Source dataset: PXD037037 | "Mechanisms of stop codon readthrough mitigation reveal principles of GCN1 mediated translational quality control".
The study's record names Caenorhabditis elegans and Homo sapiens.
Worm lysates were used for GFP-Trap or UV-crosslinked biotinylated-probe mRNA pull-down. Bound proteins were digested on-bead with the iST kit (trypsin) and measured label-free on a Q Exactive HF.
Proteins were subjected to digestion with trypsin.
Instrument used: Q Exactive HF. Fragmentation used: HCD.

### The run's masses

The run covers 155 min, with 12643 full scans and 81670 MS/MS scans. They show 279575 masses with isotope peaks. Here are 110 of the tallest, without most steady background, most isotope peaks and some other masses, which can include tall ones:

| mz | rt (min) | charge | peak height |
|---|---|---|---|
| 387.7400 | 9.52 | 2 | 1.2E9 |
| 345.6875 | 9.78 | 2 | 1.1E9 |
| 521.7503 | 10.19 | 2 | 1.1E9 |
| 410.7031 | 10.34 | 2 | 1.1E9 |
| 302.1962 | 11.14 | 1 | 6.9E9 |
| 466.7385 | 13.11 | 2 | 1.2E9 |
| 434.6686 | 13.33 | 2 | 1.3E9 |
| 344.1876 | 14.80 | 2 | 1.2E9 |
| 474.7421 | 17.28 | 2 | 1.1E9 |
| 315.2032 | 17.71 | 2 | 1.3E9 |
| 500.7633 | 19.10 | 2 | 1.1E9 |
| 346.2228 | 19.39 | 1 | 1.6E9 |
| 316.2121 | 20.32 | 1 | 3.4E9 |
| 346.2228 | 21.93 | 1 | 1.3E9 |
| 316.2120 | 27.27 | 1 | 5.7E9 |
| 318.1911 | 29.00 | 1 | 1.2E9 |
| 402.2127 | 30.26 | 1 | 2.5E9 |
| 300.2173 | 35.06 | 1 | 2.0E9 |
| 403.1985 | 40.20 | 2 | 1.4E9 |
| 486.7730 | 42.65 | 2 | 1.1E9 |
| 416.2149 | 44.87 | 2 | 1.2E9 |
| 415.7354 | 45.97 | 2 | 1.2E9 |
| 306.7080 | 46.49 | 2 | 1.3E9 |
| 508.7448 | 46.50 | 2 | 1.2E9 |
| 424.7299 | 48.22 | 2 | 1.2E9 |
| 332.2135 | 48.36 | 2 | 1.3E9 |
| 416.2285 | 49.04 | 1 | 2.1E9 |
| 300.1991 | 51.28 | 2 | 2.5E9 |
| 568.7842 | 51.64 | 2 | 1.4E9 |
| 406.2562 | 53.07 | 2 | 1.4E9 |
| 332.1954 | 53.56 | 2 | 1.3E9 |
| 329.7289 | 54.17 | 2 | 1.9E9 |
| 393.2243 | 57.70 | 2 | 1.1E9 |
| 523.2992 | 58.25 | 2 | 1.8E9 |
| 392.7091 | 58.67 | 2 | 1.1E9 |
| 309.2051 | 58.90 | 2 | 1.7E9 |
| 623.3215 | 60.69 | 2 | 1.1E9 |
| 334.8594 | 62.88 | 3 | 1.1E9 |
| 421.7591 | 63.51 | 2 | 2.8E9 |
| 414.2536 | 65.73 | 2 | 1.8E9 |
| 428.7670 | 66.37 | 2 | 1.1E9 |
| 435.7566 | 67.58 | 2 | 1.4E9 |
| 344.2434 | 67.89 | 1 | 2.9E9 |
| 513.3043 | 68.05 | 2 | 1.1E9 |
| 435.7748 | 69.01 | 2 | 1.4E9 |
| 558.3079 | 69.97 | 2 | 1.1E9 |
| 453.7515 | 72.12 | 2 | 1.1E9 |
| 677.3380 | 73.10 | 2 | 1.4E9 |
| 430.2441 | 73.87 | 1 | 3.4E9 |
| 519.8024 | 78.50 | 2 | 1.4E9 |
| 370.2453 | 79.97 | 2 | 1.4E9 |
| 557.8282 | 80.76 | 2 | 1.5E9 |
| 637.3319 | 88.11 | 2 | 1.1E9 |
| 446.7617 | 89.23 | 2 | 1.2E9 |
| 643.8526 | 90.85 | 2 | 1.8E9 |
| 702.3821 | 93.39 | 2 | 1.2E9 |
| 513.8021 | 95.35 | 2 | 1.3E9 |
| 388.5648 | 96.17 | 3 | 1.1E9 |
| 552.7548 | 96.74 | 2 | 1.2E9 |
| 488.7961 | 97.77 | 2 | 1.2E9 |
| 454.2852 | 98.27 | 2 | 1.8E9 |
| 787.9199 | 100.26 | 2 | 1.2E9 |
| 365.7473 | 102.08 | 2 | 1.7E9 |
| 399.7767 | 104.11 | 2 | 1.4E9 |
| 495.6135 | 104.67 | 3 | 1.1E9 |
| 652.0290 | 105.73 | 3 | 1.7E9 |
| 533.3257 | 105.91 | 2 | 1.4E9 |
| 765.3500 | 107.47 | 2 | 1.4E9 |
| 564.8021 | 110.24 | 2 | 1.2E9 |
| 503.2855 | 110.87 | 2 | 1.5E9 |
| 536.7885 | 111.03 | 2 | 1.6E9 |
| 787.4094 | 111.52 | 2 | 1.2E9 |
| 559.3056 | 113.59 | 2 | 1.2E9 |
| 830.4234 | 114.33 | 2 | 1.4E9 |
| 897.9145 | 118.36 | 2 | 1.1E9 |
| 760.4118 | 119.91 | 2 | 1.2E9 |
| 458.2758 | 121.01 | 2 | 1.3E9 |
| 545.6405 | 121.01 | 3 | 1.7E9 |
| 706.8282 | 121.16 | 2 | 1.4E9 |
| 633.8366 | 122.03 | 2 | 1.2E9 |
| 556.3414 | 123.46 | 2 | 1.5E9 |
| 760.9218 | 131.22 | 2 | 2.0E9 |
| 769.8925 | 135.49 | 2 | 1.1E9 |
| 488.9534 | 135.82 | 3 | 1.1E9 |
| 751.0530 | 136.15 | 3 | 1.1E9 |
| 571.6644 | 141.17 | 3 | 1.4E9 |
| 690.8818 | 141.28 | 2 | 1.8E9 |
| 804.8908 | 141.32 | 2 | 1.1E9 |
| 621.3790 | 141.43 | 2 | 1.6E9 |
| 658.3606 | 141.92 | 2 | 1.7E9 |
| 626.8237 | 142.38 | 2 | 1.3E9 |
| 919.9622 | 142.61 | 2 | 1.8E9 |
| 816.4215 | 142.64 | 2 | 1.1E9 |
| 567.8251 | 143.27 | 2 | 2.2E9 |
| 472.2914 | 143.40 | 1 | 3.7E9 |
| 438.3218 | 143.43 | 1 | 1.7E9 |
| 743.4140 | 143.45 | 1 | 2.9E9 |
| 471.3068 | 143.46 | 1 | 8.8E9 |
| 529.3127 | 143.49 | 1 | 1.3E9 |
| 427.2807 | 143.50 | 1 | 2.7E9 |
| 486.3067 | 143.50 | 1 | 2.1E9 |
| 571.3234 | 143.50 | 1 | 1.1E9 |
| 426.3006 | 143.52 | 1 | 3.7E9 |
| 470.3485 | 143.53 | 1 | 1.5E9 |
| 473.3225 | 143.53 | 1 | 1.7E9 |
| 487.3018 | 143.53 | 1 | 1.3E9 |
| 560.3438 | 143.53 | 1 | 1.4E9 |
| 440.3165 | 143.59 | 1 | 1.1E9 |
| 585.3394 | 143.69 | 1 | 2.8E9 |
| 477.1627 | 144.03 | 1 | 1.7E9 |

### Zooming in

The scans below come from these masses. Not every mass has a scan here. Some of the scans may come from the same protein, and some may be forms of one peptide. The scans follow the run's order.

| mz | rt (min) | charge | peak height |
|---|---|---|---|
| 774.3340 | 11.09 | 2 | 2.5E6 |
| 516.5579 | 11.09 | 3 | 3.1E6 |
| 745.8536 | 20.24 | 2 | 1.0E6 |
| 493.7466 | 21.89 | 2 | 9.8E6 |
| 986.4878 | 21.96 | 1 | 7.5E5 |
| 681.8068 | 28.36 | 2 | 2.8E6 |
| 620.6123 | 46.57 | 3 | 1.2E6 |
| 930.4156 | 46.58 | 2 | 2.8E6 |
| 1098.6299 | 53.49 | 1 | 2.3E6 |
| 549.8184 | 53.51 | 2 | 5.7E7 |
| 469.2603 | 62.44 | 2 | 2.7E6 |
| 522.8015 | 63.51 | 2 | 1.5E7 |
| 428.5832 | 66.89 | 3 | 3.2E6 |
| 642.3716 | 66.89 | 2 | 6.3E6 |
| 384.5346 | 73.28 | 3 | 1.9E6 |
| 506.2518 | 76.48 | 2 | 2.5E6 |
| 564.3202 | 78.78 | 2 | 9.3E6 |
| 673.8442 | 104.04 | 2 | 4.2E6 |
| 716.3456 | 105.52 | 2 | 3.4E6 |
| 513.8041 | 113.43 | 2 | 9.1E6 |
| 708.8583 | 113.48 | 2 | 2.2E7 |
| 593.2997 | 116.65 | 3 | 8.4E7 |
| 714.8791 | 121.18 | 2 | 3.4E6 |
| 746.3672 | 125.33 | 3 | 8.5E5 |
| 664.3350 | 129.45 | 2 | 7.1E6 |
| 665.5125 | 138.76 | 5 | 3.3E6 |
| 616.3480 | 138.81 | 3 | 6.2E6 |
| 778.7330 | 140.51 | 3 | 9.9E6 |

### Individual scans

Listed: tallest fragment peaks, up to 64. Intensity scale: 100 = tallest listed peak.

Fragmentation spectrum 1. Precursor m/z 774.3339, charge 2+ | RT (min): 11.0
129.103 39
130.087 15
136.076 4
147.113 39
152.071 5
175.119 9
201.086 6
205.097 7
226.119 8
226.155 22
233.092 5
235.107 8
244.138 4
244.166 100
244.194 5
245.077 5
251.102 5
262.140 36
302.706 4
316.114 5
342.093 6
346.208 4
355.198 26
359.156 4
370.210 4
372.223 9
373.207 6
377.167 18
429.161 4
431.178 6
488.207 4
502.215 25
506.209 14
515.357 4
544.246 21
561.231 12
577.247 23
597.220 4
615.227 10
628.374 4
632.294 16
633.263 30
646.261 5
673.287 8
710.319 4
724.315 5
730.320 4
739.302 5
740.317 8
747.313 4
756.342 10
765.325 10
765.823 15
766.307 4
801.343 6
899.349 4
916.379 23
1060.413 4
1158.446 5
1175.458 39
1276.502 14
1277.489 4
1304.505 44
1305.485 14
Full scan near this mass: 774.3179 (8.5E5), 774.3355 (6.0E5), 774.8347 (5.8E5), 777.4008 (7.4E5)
Annotated peaks:
- y1 +K, 147.113
- y2 +P, 244.166
- y3 +E, 373.207
- y6 +GSD, 632.294
- y7 +D, 747.313
- b2 +RS, 244.138
- b5 +AND, 544.246
- b6 +E, 673.287
- b7 +G, 730.320
- b8 +A, 801.343
- b9 +D, 916.379
- b11 +GS, 1060.413
- b12 +D, 1175.458
- b13 +E, 1304.505
- y1-H2O, 129.103
- y1-NH3, 130.087
- y2-H2O, 226.155
- y3-H2O, 355.198
- b9-NH3, 899.349
- b12-NH3, 1158.446
- a13, 1276.502
- prec-H2O^2, 765.325
- prec-NH3^2, 765.823
- internal DE, 245.077
- internal SDEP, 429.161
Likeliest peptide: RSANDEGADGSDEPK (near certain)

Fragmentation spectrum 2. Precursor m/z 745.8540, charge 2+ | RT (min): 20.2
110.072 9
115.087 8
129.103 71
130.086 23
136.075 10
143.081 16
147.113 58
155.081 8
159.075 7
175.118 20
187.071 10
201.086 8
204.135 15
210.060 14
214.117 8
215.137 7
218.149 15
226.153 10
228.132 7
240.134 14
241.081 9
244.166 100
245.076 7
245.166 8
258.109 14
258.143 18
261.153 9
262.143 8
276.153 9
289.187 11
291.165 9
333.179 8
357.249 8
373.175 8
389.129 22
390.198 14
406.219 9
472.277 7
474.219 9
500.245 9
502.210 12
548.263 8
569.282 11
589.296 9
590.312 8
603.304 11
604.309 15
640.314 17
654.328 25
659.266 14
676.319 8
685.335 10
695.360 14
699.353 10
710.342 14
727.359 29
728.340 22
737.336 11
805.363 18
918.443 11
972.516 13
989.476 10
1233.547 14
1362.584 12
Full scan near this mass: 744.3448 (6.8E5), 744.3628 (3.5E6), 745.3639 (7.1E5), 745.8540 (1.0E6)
Annotated peaks:
- y1 +K, 147.113
- y2 +E, 276.153
- y3 +G, 333.179
- y4 +G, 390.198
- y6 +GT, 548.263
- y7 +Q, 676.319
- y8 +E, 805.363
- y9 +L, 918.443
- y10 +A, 989.476
- y12 +DE, 1233.547
- y13 +E, 1362.584
- b2 +KE, 258.143
- b3 +D, 373.175
- b4 +E, 502.210
- y1-H2O, 129.103
- y1-NH3, 130.086
- y5-NH3, 474.219
- b2-H2O, 240.134
- prec-NH3^2, 737.336
Likeliest peptide: KEDEALEQGTGGEK (near certain)

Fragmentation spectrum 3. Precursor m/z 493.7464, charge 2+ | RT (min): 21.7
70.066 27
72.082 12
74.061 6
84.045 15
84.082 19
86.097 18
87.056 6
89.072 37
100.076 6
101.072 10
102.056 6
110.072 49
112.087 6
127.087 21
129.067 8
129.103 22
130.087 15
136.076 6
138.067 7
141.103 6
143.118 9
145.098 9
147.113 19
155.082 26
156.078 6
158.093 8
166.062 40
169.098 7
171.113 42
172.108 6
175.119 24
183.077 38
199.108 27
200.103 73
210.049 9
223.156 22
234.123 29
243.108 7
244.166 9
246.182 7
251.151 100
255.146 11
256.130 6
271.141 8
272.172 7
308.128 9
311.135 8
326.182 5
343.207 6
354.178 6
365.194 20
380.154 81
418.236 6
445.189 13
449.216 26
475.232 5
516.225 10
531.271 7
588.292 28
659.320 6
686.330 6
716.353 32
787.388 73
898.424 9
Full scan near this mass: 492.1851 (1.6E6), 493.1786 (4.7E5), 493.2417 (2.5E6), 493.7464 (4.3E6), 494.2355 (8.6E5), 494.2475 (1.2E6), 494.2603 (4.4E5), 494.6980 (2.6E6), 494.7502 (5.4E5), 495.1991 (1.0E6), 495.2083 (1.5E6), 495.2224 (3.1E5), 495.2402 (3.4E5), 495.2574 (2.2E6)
Annotated peaks:
- y1 +R, 175.119
- y2 +P, 272.172
- y3 +A, 343.207
- y5 +GM, 531.271
- y6 +G, 588.292
- y8 +GA, 716.353
- y9 +A, 787.388
- b2 +AQ, 200.103
- b3 +A, 271.141
- y1-NH3, 158.093
- y2-NH3, 255.146
- y3-NH3, 326.182
- y10-NH3, 898.424
- b2-NH3, 183.077
- b4-NH3, 311.135
- a2, 172.108
- internal GAGG, 243.108
- immonium P, 70.066
- immonium Q-NH3, 84.045
- immonium Q, 101.072
- immonium R-NH3, 112.087
Likeliest peptide: AQAGAGGMAPR (near certain)

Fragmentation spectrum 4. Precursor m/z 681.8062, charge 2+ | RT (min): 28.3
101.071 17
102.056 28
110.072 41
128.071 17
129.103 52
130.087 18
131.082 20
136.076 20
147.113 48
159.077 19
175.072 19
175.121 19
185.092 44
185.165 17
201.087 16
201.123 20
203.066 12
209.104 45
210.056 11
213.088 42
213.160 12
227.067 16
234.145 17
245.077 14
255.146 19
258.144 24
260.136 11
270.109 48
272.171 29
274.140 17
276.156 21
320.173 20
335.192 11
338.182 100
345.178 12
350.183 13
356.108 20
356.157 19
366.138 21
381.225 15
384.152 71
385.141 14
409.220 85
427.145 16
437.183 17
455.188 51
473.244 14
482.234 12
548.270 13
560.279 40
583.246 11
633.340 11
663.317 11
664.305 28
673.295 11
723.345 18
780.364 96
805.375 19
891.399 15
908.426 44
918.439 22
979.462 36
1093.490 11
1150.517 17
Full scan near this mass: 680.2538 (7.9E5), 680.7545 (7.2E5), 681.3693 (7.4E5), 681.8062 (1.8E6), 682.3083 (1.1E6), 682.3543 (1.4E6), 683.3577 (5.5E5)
Compared with scan 2, this peptide measures about 128.10 Da lighter. Recurring here: scan 2's y1, y2, y6, y8 and y9. Shifted by that mass: scan 2's b3 to 245.077 (b2 here).
Annotated peaks:
- y1 +K, 147.113
- y2 +E, 276.156
- y6, 548.270
- y8 +EQ, 805.375
- y9 +L, 918.439
- b2 +ED, 245.077
- y1-H2O, 129.103
- y1-NH3, 130.087
- y2-H2O, 258.144
- y5-H2O, 473.244
- b2-H2O, 227.067
- b3-H2O, 356.108
- b4-H2O, 427.145
- a1, 102.056
- prec-NH3^2, 673.295
- immonium Q, 101.071
Likeliest peptide: EDEALEQGTGGEK (near certain)

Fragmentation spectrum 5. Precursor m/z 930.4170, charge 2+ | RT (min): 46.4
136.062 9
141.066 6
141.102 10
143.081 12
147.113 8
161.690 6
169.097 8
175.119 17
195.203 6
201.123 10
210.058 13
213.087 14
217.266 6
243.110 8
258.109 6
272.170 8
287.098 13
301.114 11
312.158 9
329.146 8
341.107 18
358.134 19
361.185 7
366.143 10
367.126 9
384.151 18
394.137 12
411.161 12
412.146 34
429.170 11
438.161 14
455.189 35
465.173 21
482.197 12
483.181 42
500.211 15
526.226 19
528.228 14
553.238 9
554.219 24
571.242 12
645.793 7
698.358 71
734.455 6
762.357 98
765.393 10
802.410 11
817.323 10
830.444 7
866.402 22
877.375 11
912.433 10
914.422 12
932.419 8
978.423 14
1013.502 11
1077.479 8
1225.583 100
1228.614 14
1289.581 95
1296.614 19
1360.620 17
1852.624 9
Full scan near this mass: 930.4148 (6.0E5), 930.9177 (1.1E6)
Annotated peaks:
- y1 +R, 175.119
- y6, 762.357
- y7 +D, 877.375
- y8 +T, 978.423
- y9 +V, 1077.479
- y11 +PD, 1289.581
- y12 +A, 1360.620
- b2 +AA, 143.081
- b5 +GND, 429.170
- b6 +A, 500.211
- b7 +A, 571.242
- y6-CH4SO, 698.358
- y9-CH4SO, 1013.502
- y11-CH4SO, 1225.583
- y12-CH4SO, 1296.614
- b5-H2O, 411.161
- b5-NH3, 412.146
- b6-H2O, 482.197
- b6-NH3, 483.181
- b7-H2O, 553.238
- b7-NH3, 554.219
- internal AGN, 243.110
- internal DAA, 258.109
- internal GND, 287.098
- internal NDA, 301.114
- internal PDV, 312.158
- internal AGND, 358.134
- internal PDVTD, 528.228
Likeliest peptide: AAGNDAAPDVTDPSQM[Oxidation]QR (very likely); AAGNDAAPDVTDP[Oxidation]SQMQR (long shot)

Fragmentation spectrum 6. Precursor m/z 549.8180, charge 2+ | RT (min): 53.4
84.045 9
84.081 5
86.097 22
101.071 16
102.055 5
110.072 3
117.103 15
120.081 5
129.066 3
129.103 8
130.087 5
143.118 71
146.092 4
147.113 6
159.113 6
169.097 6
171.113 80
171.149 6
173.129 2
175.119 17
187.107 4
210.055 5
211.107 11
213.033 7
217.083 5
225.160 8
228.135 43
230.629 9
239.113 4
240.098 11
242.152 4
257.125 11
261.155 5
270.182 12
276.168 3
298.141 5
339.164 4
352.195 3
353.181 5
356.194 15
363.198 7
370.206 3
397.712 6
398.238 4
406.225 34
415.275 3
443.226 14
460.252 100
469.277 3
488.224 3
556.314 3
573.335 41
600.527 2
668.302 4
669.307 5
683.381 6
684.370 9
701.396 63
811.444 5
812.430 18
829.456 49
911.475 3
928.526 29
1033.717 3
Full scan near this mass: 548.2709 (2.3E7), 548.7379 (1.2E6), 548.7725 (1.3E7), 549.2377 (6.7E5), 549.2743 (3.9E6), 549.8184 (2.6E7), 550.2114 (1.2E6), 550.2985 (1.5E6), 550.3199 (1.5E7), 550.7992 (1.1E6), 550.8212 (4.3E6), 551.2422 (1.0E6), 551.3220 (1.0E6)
Annotated peaks:
- y1 +R, 175.119
- y2 +T, 276.168
- y3 +S, 363.198
- y4 +P, 460.252
- y5 +L, 573.335
- y6 +Q, 701.396
- y7 +Q, 829.456
- y8 +V, 928.526
- b2 +AV, 171.113
- b3 +V, 270.182
- b4 +Q, 398.238
- y4-NH3, 443.226
- y5-NH3, 556.314
- y6-H2O, 683.381
- y6-NH3, 684.370
- y7-H2O, 811.444
- y7-NH3, 812.430
- y7-H2O^2, 406.225
- a2, 143.118
- internal VQ, 228.135
- internal QL, 242.152
- internal QQ, 257.125
- internal VQQ, 356.194
- internal QQL, 370.206
- internal VQQL, 469.277
- immonium Q-NH3, 84.045
- immonium L/I, 86.097
- immonium Q, 101.071
Likeliest peptide: AVVQQLPSTR (near certain)

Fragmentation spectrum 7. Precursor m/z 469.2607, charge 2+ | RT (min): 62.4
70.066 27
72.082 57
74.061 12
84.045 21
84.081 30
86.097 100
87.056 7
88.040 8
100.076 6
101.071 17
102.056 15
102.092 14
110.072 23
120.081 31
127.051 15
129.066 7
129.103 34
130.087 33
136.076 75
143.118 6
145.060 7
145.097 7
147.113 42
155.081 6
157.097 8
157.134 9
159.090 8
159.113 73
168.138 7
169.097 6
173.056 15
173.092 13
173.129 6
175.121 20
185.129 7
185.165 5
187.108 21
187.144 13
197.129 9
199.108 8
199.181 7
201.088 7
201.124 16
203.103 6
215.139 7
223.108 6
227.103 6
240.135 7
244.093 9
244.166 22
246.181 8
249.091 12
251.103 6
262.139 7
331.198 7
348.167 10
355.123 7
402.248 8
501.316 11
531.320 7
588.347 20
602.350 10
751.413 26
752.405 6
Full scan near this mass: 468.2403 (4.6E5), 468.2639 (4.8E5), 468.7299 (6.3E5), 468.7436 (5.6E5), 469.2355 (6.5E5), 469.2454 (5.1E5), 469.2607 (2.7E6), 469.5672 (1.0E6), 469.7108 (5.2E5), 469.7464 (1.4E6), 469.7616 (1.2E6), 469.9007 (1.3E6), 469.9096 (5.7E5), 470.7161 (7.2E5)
Annotated peaks:
- y1 +R, 175.121
- y3 +IN, 402.248
- y4 +V, 501.316
- y5 +S, 588.347
- y6 +Y, 751.413
- b2 +SV, 187.108
- b2-H2O, 169.097
- a2, 159.113
- immonium V, 72.082
- immonium L/I, 86.097
- immonium N, 87.056
- immonium Y, 136.076
Likeliest peptide: SVYSVINR (near certain)

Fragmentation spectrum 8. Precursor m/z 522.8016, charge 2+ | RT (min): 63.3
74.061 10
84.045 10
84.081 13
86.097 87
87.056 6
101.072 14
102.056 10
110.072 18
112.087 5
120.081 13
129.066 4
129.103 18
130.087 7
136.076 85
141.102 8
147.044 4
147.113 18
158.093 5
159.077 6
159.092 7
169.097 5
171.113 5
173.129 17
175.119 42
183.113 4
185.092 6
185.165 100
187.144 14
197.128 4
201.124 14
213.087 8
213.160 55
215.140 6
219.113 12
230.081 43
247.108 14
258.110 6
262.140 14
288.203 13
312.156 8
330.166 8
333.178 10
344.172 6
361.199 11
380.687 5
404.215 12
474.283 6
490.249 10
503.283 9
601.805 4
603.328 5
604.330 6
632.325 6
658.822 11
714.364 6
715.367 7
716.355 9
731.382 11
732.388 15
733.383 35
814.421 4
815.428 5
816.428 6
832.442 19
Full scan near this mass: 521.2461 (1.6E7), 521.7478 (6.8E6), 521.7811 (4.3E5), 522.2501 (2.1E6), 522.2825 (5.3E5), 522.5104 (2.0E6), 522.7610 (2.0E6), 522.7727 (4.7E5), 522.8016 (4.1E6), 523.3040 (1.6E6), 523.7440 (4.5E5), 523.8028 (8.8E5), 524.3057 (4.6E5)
Annotated peaks:
- y1 +K, 147.113
- y2 +D, 262.140
- y3 +A, 333.178
- y4 +A, 404.215
- y5 +V, 503.283
- y6 +E, 632.325
- y8 +VT, 832.442
- b2 +VL, 213.160
- y1-H2O, 129.103
- y1-NH3, 130.087
- y7-H2O, 715.367
- a2, 185.165
- internal VA, 171.113
- internal VT-CO, 173.129
- internal VT-H2O, 183.113
- internal VT, 201.124
- internal AAD, 258.110
- internal VTE-H2O, 312.156
- internal VTE, 330.166
- immonium T, 74.061
- immonium E-H2O, 84.045
- immonium K-NH3, 84.081
- immonium L/I, 86.097
- immonium E, 102.056
Likeliest peptide: VLVTEVAADK (near certain)

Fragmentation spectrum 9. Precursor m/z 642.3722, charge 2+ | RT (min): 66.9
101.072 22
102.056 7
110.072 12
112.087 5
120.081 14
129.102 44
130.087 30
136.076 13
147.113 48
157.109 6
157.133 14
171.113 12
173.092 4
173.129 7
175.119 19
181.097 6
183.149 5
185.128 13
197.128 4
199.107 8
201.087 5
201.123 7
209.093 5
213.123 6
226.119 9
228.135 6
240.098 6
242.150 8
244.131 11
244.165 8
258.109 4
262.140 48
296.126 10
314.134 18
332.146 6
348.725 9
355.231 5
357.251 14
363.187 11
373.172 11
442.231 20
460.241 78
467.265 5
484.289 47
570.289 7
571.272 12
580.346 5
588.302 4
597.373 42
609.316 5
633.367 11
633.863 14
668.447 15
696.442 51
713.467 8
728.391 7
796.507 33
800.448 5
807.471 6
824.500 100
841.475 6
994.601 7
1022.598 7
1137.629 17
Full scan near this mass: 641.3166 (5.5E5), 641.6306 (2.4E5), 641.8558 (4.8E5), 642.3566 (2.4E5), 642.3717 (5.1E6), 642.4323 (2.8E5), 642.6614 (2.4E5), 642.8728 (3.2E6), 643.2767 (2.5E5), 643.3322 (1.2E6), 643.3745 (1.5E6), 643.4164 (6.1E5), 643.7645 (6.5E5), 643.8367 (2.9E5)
Annotated peaks:
- y1 +K, 147.113
- y2 +P, 244.165
- y4 +TD, 460.241
- y7 +LIN, 800.448
- b4, 484.289
- b5 +L, 597.373
- b7 +IN, 824.500
- b10 +TDP, 1137.629
- y1-H2O, 129.102
- y1-NH3, 130.087
- y4-H2O, 442.231
- b4-NH3, 467.265
- b5-NH3, 580.346
- b7-NH3, 807.471
- a7, 796.507
- prec-H2O^2, 633.367
- prec-NH3^2, 633.863
- internal IN, 228.135
- internal TDP-H2O, 296.126
- internal TDP, 314.134
- immonium R-NH3, 112.087
Likeliest peptide: RVIDLINTDPK (near certain)

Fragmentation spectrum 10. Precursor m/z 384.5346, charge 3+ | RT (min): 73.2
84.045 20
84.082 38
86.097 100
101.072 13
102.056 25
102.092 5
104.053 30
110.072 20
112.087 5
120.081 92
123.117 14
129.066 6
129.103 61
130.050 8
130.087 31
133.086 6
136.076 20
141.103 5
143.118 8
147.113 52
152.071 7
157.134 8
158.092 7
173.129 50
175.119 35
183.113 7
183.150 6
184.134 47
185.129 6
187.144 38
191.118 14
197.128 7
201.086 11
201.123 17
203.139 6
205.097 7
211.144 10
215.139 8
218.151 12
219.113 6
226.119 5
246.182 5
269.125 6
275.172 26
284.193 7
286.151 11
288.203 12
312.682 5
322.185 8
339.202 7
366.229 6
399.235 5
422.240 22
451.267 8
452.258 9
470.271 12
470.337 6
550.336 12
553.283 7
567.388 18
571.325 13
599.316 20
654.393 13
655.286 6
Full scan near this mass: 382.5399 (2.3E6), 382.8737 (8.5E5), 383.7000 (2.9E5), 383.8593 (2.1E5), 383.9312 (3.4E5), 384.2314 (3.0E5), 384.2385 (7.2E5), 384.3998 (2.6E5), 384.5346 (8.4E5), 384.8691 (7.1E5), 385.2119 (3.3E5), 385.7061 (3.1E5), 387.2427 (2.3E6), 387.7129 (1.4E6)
Annotated peaks:
- y1 +K, 147.113
- y2 +A, 218.151
- y3 +G, 275.172
- y4 +F, 422.240
- y5 +M, 553.283
- b2 +ER, 286.151
- b3 +L, 399.235
- b4 +A, 470.271
- b5 +E, 599.316
- y1-H2O, 129.103
- y1-NH3, 130.087
- y2-NH3, 201.123
- b2-NH3, 269.125
- b3-H2O^2, 191.118
- b4-H2O, 452.258
- a1, 102.056
- a5, 571.325
- internal GA-CO, 101.072
- internal GA, 129.066
- internal LA-CO, 157.134
- internal LA, 185.129
- internal AE, 201.086
- internal FG, 205.097
- immonium E-H2O, 84.045
- immonium K-NH3, 84.082
- immonium L/I, 86.097
- immonium M, 104.053
- immonium R-NH3, 112.087
- immonium F, 120.081
Likeliest peptide: ERLAEMFGAK (near certain)

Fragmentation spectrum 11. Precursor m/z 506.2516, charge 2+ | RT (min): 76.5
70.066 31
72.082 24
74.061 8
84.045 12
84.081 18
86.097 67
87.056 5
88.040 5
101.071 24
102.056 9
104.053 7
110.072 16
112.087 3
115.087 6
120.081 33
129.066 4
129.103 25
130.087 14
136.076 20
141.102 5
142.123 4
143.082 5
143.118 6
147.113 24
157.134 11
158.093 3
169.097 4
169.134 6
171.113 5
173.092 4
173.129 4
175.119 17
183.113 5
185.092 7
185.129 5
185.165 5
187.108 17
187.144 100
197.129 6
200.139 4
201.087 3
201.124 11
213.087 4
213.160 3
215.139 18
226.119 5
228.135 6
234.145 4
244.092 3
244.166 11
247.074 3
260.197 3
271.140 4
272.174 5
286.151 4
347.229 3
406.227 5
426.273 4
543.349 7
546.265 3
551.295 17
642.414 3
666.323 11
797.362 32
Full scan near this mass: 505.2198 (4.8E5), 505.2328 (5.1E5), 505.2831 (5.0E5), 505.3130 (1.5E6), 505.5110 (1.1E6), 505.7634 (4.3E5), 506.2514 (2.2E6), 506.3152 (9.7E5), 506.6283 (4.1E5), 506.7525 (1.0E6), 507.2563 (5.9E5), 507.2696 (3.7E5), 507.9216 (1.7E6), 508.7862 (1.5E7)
Annotated peaks:
- y1 +R, 175.119
- y4 +TFQ, 551.295
- y5 +D, 666.323
- y6 +M, 797.362
- b2 +TI, 215.139
- y1-NH3, 158.093
- y2-NH3, 286.151
- b2-H2O, 197.129
- a1, 74.061
- a2, 187.144
- internal MD, 247.074
- immonium Q-NH3, 84.045
- immonium L/I, 86.097
- immonium D, 88.040
- immonium Q, 101.071
- immonium M, 104.053
- immonium R-NH3, 112.087
- immonium F, 120.081
Likeliest peptide: TIMDTFQR (near certain)

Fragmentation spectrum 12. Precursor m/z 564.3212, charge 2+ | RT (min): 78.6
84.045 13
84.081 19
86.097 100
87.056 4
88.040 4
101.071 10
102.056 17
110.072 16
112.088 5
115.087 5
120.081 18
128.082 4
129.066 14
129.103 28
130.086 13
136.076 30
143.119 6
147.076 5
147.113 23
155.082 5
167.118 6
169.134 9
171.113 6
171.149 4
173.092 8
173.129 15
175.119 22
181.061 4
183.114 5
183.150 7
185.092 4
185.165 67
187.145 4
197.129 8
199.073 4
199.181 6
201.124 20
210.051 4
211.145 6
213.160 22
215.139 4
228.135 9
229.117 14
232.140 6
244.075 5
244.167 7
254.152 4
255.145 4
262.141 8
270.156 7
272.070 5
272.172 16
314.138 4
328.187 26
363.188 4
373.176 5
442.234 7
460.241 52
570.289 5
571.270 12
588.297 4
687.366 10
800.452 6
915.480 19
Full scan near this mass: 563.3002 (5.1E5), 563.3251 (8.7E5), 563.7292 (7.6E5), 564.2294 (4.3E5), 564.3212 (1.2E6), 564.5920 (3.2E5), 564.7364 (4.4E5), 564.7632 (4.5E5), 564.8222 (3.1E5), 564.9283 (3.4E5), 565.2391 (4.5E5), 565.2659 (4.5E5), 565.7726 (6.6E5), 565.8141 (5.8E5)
Against scan 9, the neutral mass is about 156.10 Da lighter. The peaks in common include scan 9's y1, y2, y4 and y7. Shifted by that mass: scan 9's b4 to 328.187 (b3 here).
Annotated peaks:
- y1 +K, 147.113
- y2 +P, 244.167
- y4 +TD, 460.241
- y6 +IN, 687.366
- y7 +L, 800.452
- y8 +D, 915.480
- b2 +VI, 213.160
- b3 +D, 328.187
- y1-H2O, 129.103
- y1-NH3, 130.086
- y4-H2O, 442.234
- a2, 185.165
- internal ID-CO, 201.124
- internal IN, 228.135
- internal ID, 229.117
- internal TDP, 314.138
- immonium K-NH3, 84.081
- immonium L/I, 86.097
- immonium N, 87.056
- immonium D, 88.040
Likeliest peptide: VIDLINTDPK (near certain)

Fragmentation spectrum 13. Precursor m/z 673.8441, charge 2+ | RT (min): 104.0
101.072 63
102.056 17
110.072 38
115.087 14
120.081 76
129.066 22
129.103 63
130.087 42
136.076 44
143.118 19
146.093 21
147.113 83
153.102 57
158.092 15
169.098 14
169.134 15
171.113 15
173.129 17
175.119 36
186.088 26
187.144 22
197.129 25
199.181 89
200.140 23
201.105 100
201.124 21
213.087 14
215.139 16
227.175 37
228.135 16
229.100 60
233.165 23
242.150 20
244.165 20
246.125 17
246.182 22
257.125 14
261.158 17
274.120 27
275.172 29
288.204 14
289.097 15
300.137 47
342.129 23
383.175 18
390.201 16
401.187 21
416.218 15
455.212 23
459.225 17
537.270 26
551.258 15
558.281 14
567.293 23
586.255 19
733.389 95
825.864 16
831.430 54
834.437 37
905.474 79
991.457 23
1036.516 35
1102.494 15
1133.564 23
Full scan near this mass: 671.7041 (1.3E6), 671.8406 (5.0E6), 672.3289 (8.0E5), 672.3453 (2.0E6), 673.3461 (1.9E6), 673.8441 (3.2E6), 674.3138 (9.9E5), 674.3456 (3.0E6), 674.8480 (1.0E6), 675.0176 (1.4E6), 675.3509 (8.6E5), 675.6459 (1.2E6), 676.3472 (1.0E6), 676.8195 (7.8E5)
Annotated peaks:
- y1 +K, 147.113
- y2 +V, 246.182
- y7, 831.430
- y7^2, 416.218
- y8 +C[Carbamidomethyl], 991.457
- b2 +LL, 227.175
- y1-H2O, 129.103
- y1-NH3, 130.087
- y9-NH3, 1102.494
- y9-H2O^2, 551.258
- a2, 199.181
- immonium Q, 101.072
- immonium E, 102.056
Likeliest peptide: LLQC[Carbamidomethyl]PDELMVK selected as M+1 (likely); LLQ[Deamidated]C[Carbamidomethyl]PDELMVK (long shot)

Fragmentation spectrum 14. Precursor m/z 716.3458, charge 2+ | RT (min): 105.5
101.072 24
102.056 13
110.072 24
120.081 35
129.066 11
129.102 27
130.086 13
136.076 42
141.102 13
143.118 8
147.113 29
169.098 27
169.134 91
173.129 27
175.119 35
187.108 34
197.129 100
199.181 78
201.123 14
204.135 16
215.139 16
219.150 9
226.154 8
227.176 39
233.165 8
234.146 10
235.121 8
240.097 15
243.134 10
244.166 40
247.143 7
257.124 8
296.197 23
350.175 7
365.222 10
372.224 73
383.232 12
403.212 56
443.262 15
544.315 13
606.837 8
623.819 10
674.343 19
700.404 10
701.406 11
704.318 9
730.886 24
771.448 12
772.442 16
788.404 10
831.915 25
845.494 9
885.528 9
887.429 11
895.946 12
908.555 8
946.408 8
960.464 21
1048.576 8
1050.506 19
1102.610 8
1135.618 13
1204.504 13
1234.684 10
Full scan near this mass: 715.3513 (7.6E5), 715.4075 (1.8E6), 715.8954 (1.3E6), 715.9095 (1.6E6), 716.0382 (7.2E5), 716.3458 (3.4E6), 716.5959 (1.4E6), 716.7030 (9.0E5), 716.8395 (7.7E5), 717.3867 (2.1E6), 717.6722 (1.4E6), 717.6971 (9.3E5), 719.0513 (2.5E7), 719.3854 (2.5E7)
Annotated peaks:
- y1 +R, 175.119
- y3 +PM, 403.212
- y5 +WD, 704.318
- y9, 1204.504
- b2 +IL, 227.176
- a2, 199.181
- immonium Q, 101.072
- immonium E, 102.056
Likeliest peptide: ILEENQWDPMR selected as M+1 (toss-up)

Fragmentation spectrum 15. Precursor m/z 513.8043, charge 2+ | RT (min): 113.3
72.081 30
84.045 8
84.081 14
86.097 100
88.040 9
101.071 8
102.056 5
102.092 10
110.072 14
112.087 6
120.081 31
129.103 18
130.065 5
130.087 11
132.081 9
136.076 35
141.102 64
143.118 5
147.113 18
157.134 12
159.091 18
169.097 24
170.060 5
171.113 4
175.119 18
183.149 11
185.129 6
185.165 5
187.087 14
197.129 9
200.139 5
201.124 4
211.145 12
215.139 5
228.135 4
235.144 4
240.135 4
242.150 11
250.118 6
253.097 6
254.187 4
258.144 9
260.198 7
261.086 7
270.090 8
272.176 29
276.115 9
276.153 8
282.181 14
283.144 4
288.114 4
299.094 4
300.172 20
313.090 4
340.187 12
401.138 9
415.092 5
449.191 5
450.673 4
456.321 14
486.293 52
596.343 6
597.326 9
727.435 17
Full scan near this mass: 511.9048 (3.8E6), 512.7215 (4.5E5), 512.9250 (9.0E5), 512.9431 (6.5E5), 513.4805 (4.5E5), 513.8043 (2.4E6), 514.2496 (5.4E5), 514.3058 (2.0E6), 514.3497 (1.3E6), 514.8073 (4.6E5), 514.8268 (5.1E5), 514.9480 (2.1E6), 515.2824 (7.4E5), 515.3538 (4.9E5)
Annotated peaks:
- y1 +K, 147.113
- y2 +E, 276.153
- y4 +PL, 486.293
- y6 +LQ, 727.435
- b2 +LW, 300.172
- y1-H2O, 129.103
- y1-NH3, 130.087
- y2-H2O, 258.144
- y5-H2O, 596.343
- y5-NH3, 597.326
- a2, 272.176
- internal PLE, 340.187
- immonium E-H2O, 84.045
- immonium K-NH3, 84.081
- immonium L/I, 86.097
- immonium Q, 101.071
- immonium E, 102.056
- immonium W, 159.091
Likeliest peptide: LWLQPLEK (very likely)

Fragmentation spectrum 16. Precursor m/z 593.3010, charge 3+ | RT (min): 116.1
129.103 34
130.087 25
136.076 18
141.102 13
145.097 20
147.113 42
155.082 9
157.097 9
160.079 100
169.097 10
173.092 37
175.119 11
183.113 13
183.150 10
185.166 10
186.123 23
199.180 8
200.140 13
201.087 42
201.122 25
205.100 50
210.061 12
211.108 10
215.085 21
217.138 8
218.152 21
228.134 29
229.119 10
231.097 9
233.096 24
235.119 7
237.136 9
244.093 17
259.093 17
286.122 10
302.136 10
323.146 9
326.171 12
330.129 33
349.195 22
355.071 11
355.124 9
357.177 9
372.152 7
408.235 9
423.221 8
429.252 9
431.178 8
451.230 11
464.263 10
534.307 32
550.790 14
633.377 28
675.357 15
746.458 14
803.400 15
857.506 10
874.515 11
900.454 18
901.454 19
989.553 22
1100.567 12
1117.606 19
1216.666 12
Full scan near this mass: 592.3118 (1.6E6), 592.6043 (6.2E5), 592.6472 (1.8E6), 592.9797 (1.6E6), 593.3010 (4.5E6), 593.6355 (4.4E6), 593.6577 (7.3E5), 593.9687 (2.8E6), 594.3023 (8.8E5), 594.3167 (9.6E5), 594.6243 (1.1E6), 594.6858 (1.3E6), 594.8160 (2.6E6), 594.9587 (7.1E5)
Annotated peaks: no ion series assigned
Likeliest peptide: unknown

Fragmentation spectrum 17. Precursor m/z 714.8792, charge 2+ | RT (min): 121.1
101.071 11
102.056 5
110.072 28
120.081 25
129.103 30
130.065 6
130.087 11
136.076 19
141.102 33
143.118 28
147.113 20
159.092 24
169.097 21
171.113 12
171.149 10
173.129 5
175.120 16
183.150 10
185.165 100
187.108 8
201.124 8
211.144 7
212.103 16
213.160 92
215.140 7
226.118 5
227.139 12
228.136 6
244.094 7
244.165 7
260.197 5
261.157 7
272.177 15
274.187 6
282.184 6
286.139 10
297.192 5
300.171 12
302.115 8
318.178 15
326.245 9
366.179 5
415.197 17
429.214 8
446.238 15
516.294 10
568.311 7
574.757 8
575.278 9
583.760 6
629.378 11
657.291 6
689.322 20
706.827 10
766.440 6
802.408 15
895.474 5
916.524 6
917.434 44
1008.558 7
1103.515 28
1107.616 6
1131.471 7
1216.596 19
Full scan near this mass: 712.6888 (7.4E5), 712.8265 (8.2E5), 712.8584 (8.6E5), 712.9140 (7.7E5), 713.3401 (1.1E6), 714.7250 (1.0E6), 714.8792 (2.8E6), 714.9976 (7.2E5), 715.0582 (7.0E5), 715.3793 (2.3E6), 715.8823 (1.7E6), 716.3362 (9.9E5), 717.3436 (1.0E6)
Annotated peaks:
- y1 +K, 147.113
- y2 +N, 261.157
- y3 +G, 318.178
- y4 +Q, 446.238
- y5 +E, 575.278
- y6 +N, 689.322
- y7 +I, 802.408
- y8 +D, 917.434
- y9 +W, 1103.515
- y10 +L, 1216.596
- b2 +LV, 213.160
- b3 +L, 326.245
- y1-H2O, 129.103
- y1-NH3, 130.087
- y4-NH3, 429.214
- a2, 185.165
- internal IN, 228.136
- internal NE, 244.094
- internal LW-CO, 272.177
- internal LW, 300.171
- internal WD, 302.115
- internal LWD, 415.197
- immonium Q, 101.071
- immonium E, 102.056
- immonium W, 159.092
Likeliest peptide: LVLWDINEQGNK (near certain)

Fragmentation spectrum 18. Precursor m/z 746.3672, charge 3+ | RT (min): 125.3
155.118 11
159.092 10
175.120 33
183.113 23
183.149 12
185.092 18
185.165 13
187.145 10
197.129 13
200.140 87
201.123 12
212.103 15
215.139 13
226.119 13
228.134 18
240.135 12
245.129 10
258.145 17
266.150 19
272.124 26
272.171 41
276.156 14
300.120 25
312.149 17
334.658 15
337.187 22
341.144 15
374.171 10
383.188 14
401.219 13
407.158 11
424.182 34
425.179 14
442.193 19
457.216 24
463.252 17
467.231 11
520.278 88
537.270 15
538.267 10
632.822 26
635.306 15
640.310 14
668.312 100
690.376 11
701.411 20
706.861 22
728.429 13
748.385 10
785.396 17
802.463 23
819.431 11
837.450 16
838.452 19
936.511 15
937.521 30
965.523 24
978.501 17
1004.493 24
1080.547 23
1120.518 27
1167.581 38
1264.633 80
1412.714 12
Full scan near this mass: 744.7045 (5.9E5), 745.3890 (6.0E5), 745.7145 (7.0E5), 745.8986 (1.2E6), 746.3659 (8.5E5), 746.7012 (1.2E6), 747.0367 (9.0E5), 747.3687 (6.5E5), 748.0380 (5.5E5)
Annotated peaks:
- y2 +EK, 276.156
- y4 +PF, 520.278
- y5 +D, 635.306
- y6 +L, 748.385
- y7 +A, 819.431
- y10 +GDE, 1120.518
- y15^2, 785.396
- b4, 457.216
- b6 +PN, 668.312
- b6^2, 334.658
- b7^2 +P, 383.188
- b9^2 +PA, 467.231
- b10 +A, 1004.493
- y2-H2O, 258.145
- internal PAA, 240.135
- internal PPA, 266.150
- internal PPAA, 337.187
- internal PFE, 374.171
Likeliest peptide: DRANPNPPAALGDEALDPFEK (near certain)

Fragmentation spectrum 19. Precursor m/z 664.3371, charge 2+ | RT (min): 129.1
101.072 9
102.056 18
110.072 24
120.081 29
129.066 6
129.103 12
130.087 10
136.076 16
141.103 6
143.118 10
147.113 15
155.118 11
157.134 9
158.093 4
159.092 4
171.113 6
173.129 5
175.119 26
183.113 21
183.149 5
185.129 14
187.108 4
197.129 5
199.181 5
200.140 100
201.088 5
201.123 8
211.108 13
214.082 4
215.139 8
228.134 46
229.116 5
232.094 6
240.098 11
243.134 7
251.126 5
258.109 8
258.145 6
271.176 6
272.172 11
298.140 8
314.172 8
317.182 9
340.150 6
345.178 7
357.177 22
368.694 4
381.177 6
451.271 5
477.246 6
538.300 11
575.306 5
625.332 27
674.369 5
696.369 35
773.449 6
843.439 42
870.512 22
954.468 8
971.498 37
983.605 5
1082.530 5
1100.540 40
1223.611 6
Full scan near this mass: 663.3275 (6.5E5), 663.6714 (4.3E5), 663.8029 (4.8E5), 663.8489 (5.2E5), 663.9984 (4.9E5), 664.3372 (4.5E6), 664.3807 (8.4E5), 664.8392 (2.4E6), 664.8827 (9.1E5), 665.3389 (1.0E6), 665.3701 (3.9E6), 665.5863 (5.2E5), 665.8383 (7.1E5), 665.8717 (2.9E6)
Annotated peaks:
- y1 +R, 175.119
- y3 +YL, 451.271
- y4 +S, 538.300
- y5 +S, 625.332
- y6 +A, 696.369
- y7 +F, 843.439
- y8 +Q, 971.498
- y9 +E, 1100.540
- b2 +NL, 228.134
- b3 +E, 357.177
- y1-NH3, 158.093
- y2-NH3, 271.176
- y8-NH3, 954.468
- y8-H2O^2, 477.246
- y9-H2O, 1082.530
- b2-NH3, 211.108
- b3-NH3, 340.150
- a2, 200.140
- internal LE-CO, 215.139
- internal EQ-H2O, 240.098
- internal LE, 243.134
- internal EQ, 258.109
- immonium Q, 101.072
- immonium E, 102.056
- immonium F, 120.081
- immonium Y, 136.076
Likeliest peptide: NLEQFASSYLR (near certain)

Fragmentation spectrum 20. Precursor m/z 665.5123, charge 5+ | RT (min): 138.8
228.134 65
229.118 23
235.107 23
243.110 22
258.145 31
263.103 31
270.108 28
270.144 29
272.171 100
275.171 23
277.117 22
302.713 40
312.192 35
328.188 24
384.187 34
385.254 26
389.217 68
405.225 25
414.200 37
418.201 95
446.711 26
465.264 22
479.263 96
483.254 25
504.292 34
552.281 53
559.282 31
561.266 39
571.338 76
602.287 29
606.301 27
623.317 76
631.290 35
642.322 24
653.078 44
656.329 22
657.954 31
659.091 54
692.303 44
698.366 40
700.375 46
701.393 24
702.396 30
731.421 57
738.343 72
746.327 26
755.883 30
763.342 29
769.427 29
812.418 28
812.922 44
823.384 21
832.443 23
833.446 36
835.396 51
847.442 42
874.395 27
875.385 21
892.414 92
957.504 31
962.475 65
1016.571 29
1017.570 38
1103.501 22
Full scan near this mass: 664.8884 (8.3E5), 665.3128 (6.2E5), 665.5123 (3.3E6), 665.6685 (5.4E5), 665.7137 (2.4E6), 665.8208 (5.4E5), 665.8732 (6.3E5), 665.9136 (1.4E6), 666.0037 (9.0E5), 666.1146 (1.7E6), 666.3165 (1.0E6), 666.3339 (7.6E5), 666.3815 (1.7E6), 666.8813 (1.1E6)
Annotated peaks: no ion series assigned
Likeliest peptide: no reliable match

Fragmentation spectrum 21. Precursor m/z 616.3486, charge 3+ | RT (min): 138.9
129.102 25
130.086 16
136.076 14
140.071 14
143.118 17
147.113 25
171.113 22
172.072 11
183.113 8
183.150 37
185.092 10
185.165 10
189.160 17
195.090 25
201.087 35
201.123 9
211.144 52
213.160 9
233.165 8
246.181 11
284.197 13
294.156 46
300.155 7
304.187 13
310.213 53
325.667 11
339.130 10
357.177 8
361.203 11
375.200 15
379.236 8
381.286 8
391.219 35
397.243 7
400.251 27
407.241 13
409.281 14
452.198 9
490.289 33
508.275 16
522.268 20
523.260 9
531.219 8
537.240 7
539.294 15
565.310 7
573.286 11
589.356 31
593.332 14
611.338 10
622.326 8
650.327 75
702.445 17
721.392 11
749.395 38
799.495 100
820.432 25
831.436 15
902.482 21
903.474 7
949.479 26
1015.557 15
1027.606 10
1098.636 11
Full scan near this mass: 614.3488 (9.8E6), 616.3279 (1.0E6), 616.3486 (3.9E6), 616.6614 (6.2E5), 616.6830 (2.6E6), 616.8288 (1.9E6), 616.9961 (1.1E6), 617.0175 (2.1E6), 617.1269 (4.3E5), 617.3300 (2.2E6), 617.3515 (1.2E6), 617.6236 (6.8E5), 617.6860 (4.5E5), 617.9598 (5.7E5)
Annotated peaks: no ion series assigned
Likeliest peptide: no confident match

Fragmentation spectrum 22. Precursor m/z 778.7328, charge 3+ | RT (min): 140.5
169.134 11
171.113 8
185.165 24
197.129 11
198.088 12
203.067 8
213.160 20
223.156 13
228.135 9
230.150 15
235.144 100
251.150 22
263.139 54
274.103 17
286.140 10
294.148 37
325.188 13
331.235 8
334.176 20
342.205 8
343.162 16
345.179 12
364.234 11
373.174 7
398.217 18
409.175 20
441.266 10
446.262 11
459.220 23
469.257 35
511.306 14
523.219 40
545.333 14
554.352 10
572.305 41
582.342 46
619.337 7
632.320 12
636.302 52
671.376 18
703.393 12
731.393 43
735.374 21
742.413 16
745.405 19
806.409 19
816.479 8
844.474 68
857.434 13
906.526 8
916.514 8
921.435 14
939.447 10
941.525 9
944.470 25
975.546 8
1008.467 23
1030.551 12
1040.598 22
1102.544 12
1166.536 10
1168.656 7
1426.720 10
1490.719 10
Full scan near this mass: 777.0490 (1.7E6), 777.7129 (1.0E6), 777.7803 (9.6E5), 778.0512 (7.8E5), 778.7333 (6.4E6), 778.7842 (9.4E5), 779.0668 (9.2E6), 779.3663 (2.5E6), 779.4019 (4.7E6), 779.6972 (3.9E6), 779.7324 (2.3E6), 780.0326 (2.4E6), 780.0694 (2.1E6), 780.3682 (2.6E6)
Annotated peaks:
- y2 +M[Oxidation]K, 294.148
- y3 +D, 409.175
- y4 +N, 523.219
- y5 +L, 636.302
- y6 +V, 735.374
- y7 +A, 806.409
- y8 +D, 921.435
- y9 +S, 1008.467
- y11 +SA, 1166.536
- y14 +PVQ, 1490.719
- b2 +VY, 263.139
- b3 +A, 334.176
- b6 +FLH, 731.393
- b7 +I, 844.474
- b8 +P, 941.525
- b9 +V, 1040.598
- b10 +Q, 1168.656
- y2-CH4SO, 230.150
- y3-CH4SO, 345.179
- y4-CH4SO, 459.220
- y5-CH4SO, 572.305
- y6-CH4SO, 671.376
- y7-CH4SO, 742.413
- y8-CH4SO, 857.434
- y9-CH4SO, 944.470
- y11-CH4SO, 1102.544
- y14-CH4SO, 1426.720
- b11-H2O^2, 619.337
- a2, 235.144
- a6, 703.393
- a7, 816.479
- internal PV-CO, 169.134
- internal AV, 171.113
- internal PV, 197.129
- internal SD, 203.067
- internal LH-CO, 223.156
- internal VQ, 228.135
- internal LH, 251.150
- internal ASD, 274.103
- internal DAV, 286.140
- internal PVQ, 325.188
- internal LND, 343.162
- internal LHI, 364.234
- internal SDAV, 373.174
- internal FLH, 398.217
- internal AFLH, 469.257
- internal FLHI, 511.306
Likeliest peptide: VYAFLHIPVQSASDAVLNDM[Oxidation]K (near certain)
Likely also present: VLEAGGLDC[Carbamidomethyl]DM[Oxidation]ENANSVVDALK, charge 3, m/z 779.37; its peaks: b2 213.160, y3 331.235, b3 342.205, y4 446.262, y5 545.333, y9 916.514, y10 1030.551

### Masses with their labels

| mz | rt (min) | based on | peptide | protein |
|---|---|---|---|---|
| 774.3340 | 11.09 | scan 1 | RSANDEGADGSDEPK | ssb-1 |
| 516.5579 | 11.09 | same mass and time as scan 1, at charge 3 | RSANDEGADGSDEPK | ssb-1 |
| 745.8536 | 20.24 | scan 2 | KEDEALEQGTGGEK | Midasin (L8E6W9) |
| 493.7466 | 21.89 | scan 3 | AQAGAGGMAPR | tomm-20 |
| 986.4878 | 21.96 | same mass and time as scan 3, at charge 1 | AQAGAGGMAPR | tomm-20 |
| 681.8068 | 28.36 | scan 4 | EDEALEQGTGGEK | Midasin (L8E6W9) |
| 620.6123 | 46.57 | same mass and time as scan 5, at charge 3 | AAGNDAAPDVTDPSQM[Oxidation]QR (site uncertain) | tomm-20 |
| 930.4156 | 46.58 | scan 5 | AAGNDAAPDVTDPSQM[Oxidation]QR (site uncertain) | tomm-20 |
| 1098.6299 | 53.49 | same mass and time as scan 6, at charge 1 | AVVQQLPSTR | tomm-20 |
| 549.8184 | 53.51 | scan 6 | AVVQQLPSTR | tomm-20 |
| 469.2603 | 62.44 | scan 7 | SVYSVINR | gly-10 |
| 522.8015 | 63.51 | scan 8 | VLVTEVAADK | Y92H12BL.1 |
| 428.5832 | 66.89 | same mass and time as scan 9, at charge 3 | RVIDLINTDPK | C27D8.2 |
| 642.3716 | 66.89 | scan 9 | RVIDLINTDPK | C27D8.2 |
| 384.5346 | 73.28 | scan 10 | ERLAEMFGAK | tomm-20 |
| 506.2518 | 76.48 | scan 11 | TIMDTFQR | fzo-1 |
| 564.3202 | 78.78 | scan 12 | VIDLINTDPK | C27D8.2 |
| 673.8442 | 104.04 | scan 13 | LLQC[Carbamidomethyl]PDELMVK selected as M+1 (uncertain) | dhs-3 |
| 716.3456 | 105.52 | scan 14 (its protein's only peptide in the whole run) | ILEENQWDPMR selected as M+1 (uncertain) | Methyltransferase domain-containing protein (Q4W5T6), if the peptide is right (rests on one peptide) |
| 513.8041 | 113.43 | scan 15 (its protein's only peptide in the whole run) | LWLQPLEK | Breast cancer type 2 susceptibility protein homolog (Q21105) (rests on one peptide) |
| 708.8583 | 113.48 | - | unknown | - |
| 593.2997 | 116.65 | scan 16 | unknown | - |
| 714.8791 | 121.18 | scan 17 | LVLWDINEQGNK | dhs-3 |
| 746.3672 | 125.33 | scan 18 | DRANPNPPAALGDEALDPFEK | gly-10 |
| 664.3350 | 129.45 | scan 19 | NLEQFASSYLR | fzo-1 |
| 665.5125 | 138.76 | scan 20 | unknown | - |
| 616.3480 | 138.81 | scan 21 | unknown | - |
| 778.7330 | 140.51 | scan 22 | VYAFLHIPVQSASDAVLNDM[Oxidation]K | Y92H12BL.1 |

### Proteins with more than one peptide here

- Scans 2 and 4: 2 peptides of Midasin (CELE_F55F10.1, L8E6W9). These scans cover residues 3863-3876 of its 4362 residues.
- Scans 3, 5, 6 and 10: 4 peptides of Mitochondrial import receptor subunit TOM20 homolog (tomm-20, Q19766). These scans cover residues 51-61, 65-82 and 135-154 of its 188 residues.
- Scans 7 and 18: 2 peptides of Putative polypeptide N-acetylgalactosaminyltransferase 10 (gly-10, O45947). These scans cover residues 115-135 and 238-245 of its 684 residues.
- Scans 8 and 22: 2 peptides of Threonylcarbamoyladenosine tRNA methylthiotransferase (Y92H12BL.1, Q8MXQ7). These scans cover residues 175-195 and 302-311 of its 425 residues.
- Scans 9 and 12: 2 peptides of BACK domain-containing protein (C27D8.2, Q93289). These scans cover residues 335-345 of its 500 residues.
- Scans 11 and 19: 2 peptides of Transmembrane GTPase fzo-1 (fzo-1, Q23424). These scans cover residues 91-98 and 757-767 of its 774 residues.
- Scans 13 and 17: 2 peptides of Protein dhs-3 (dhs-3, A5JYX5). These scans cover residues 68-79 and 134-144 of its 309 residues.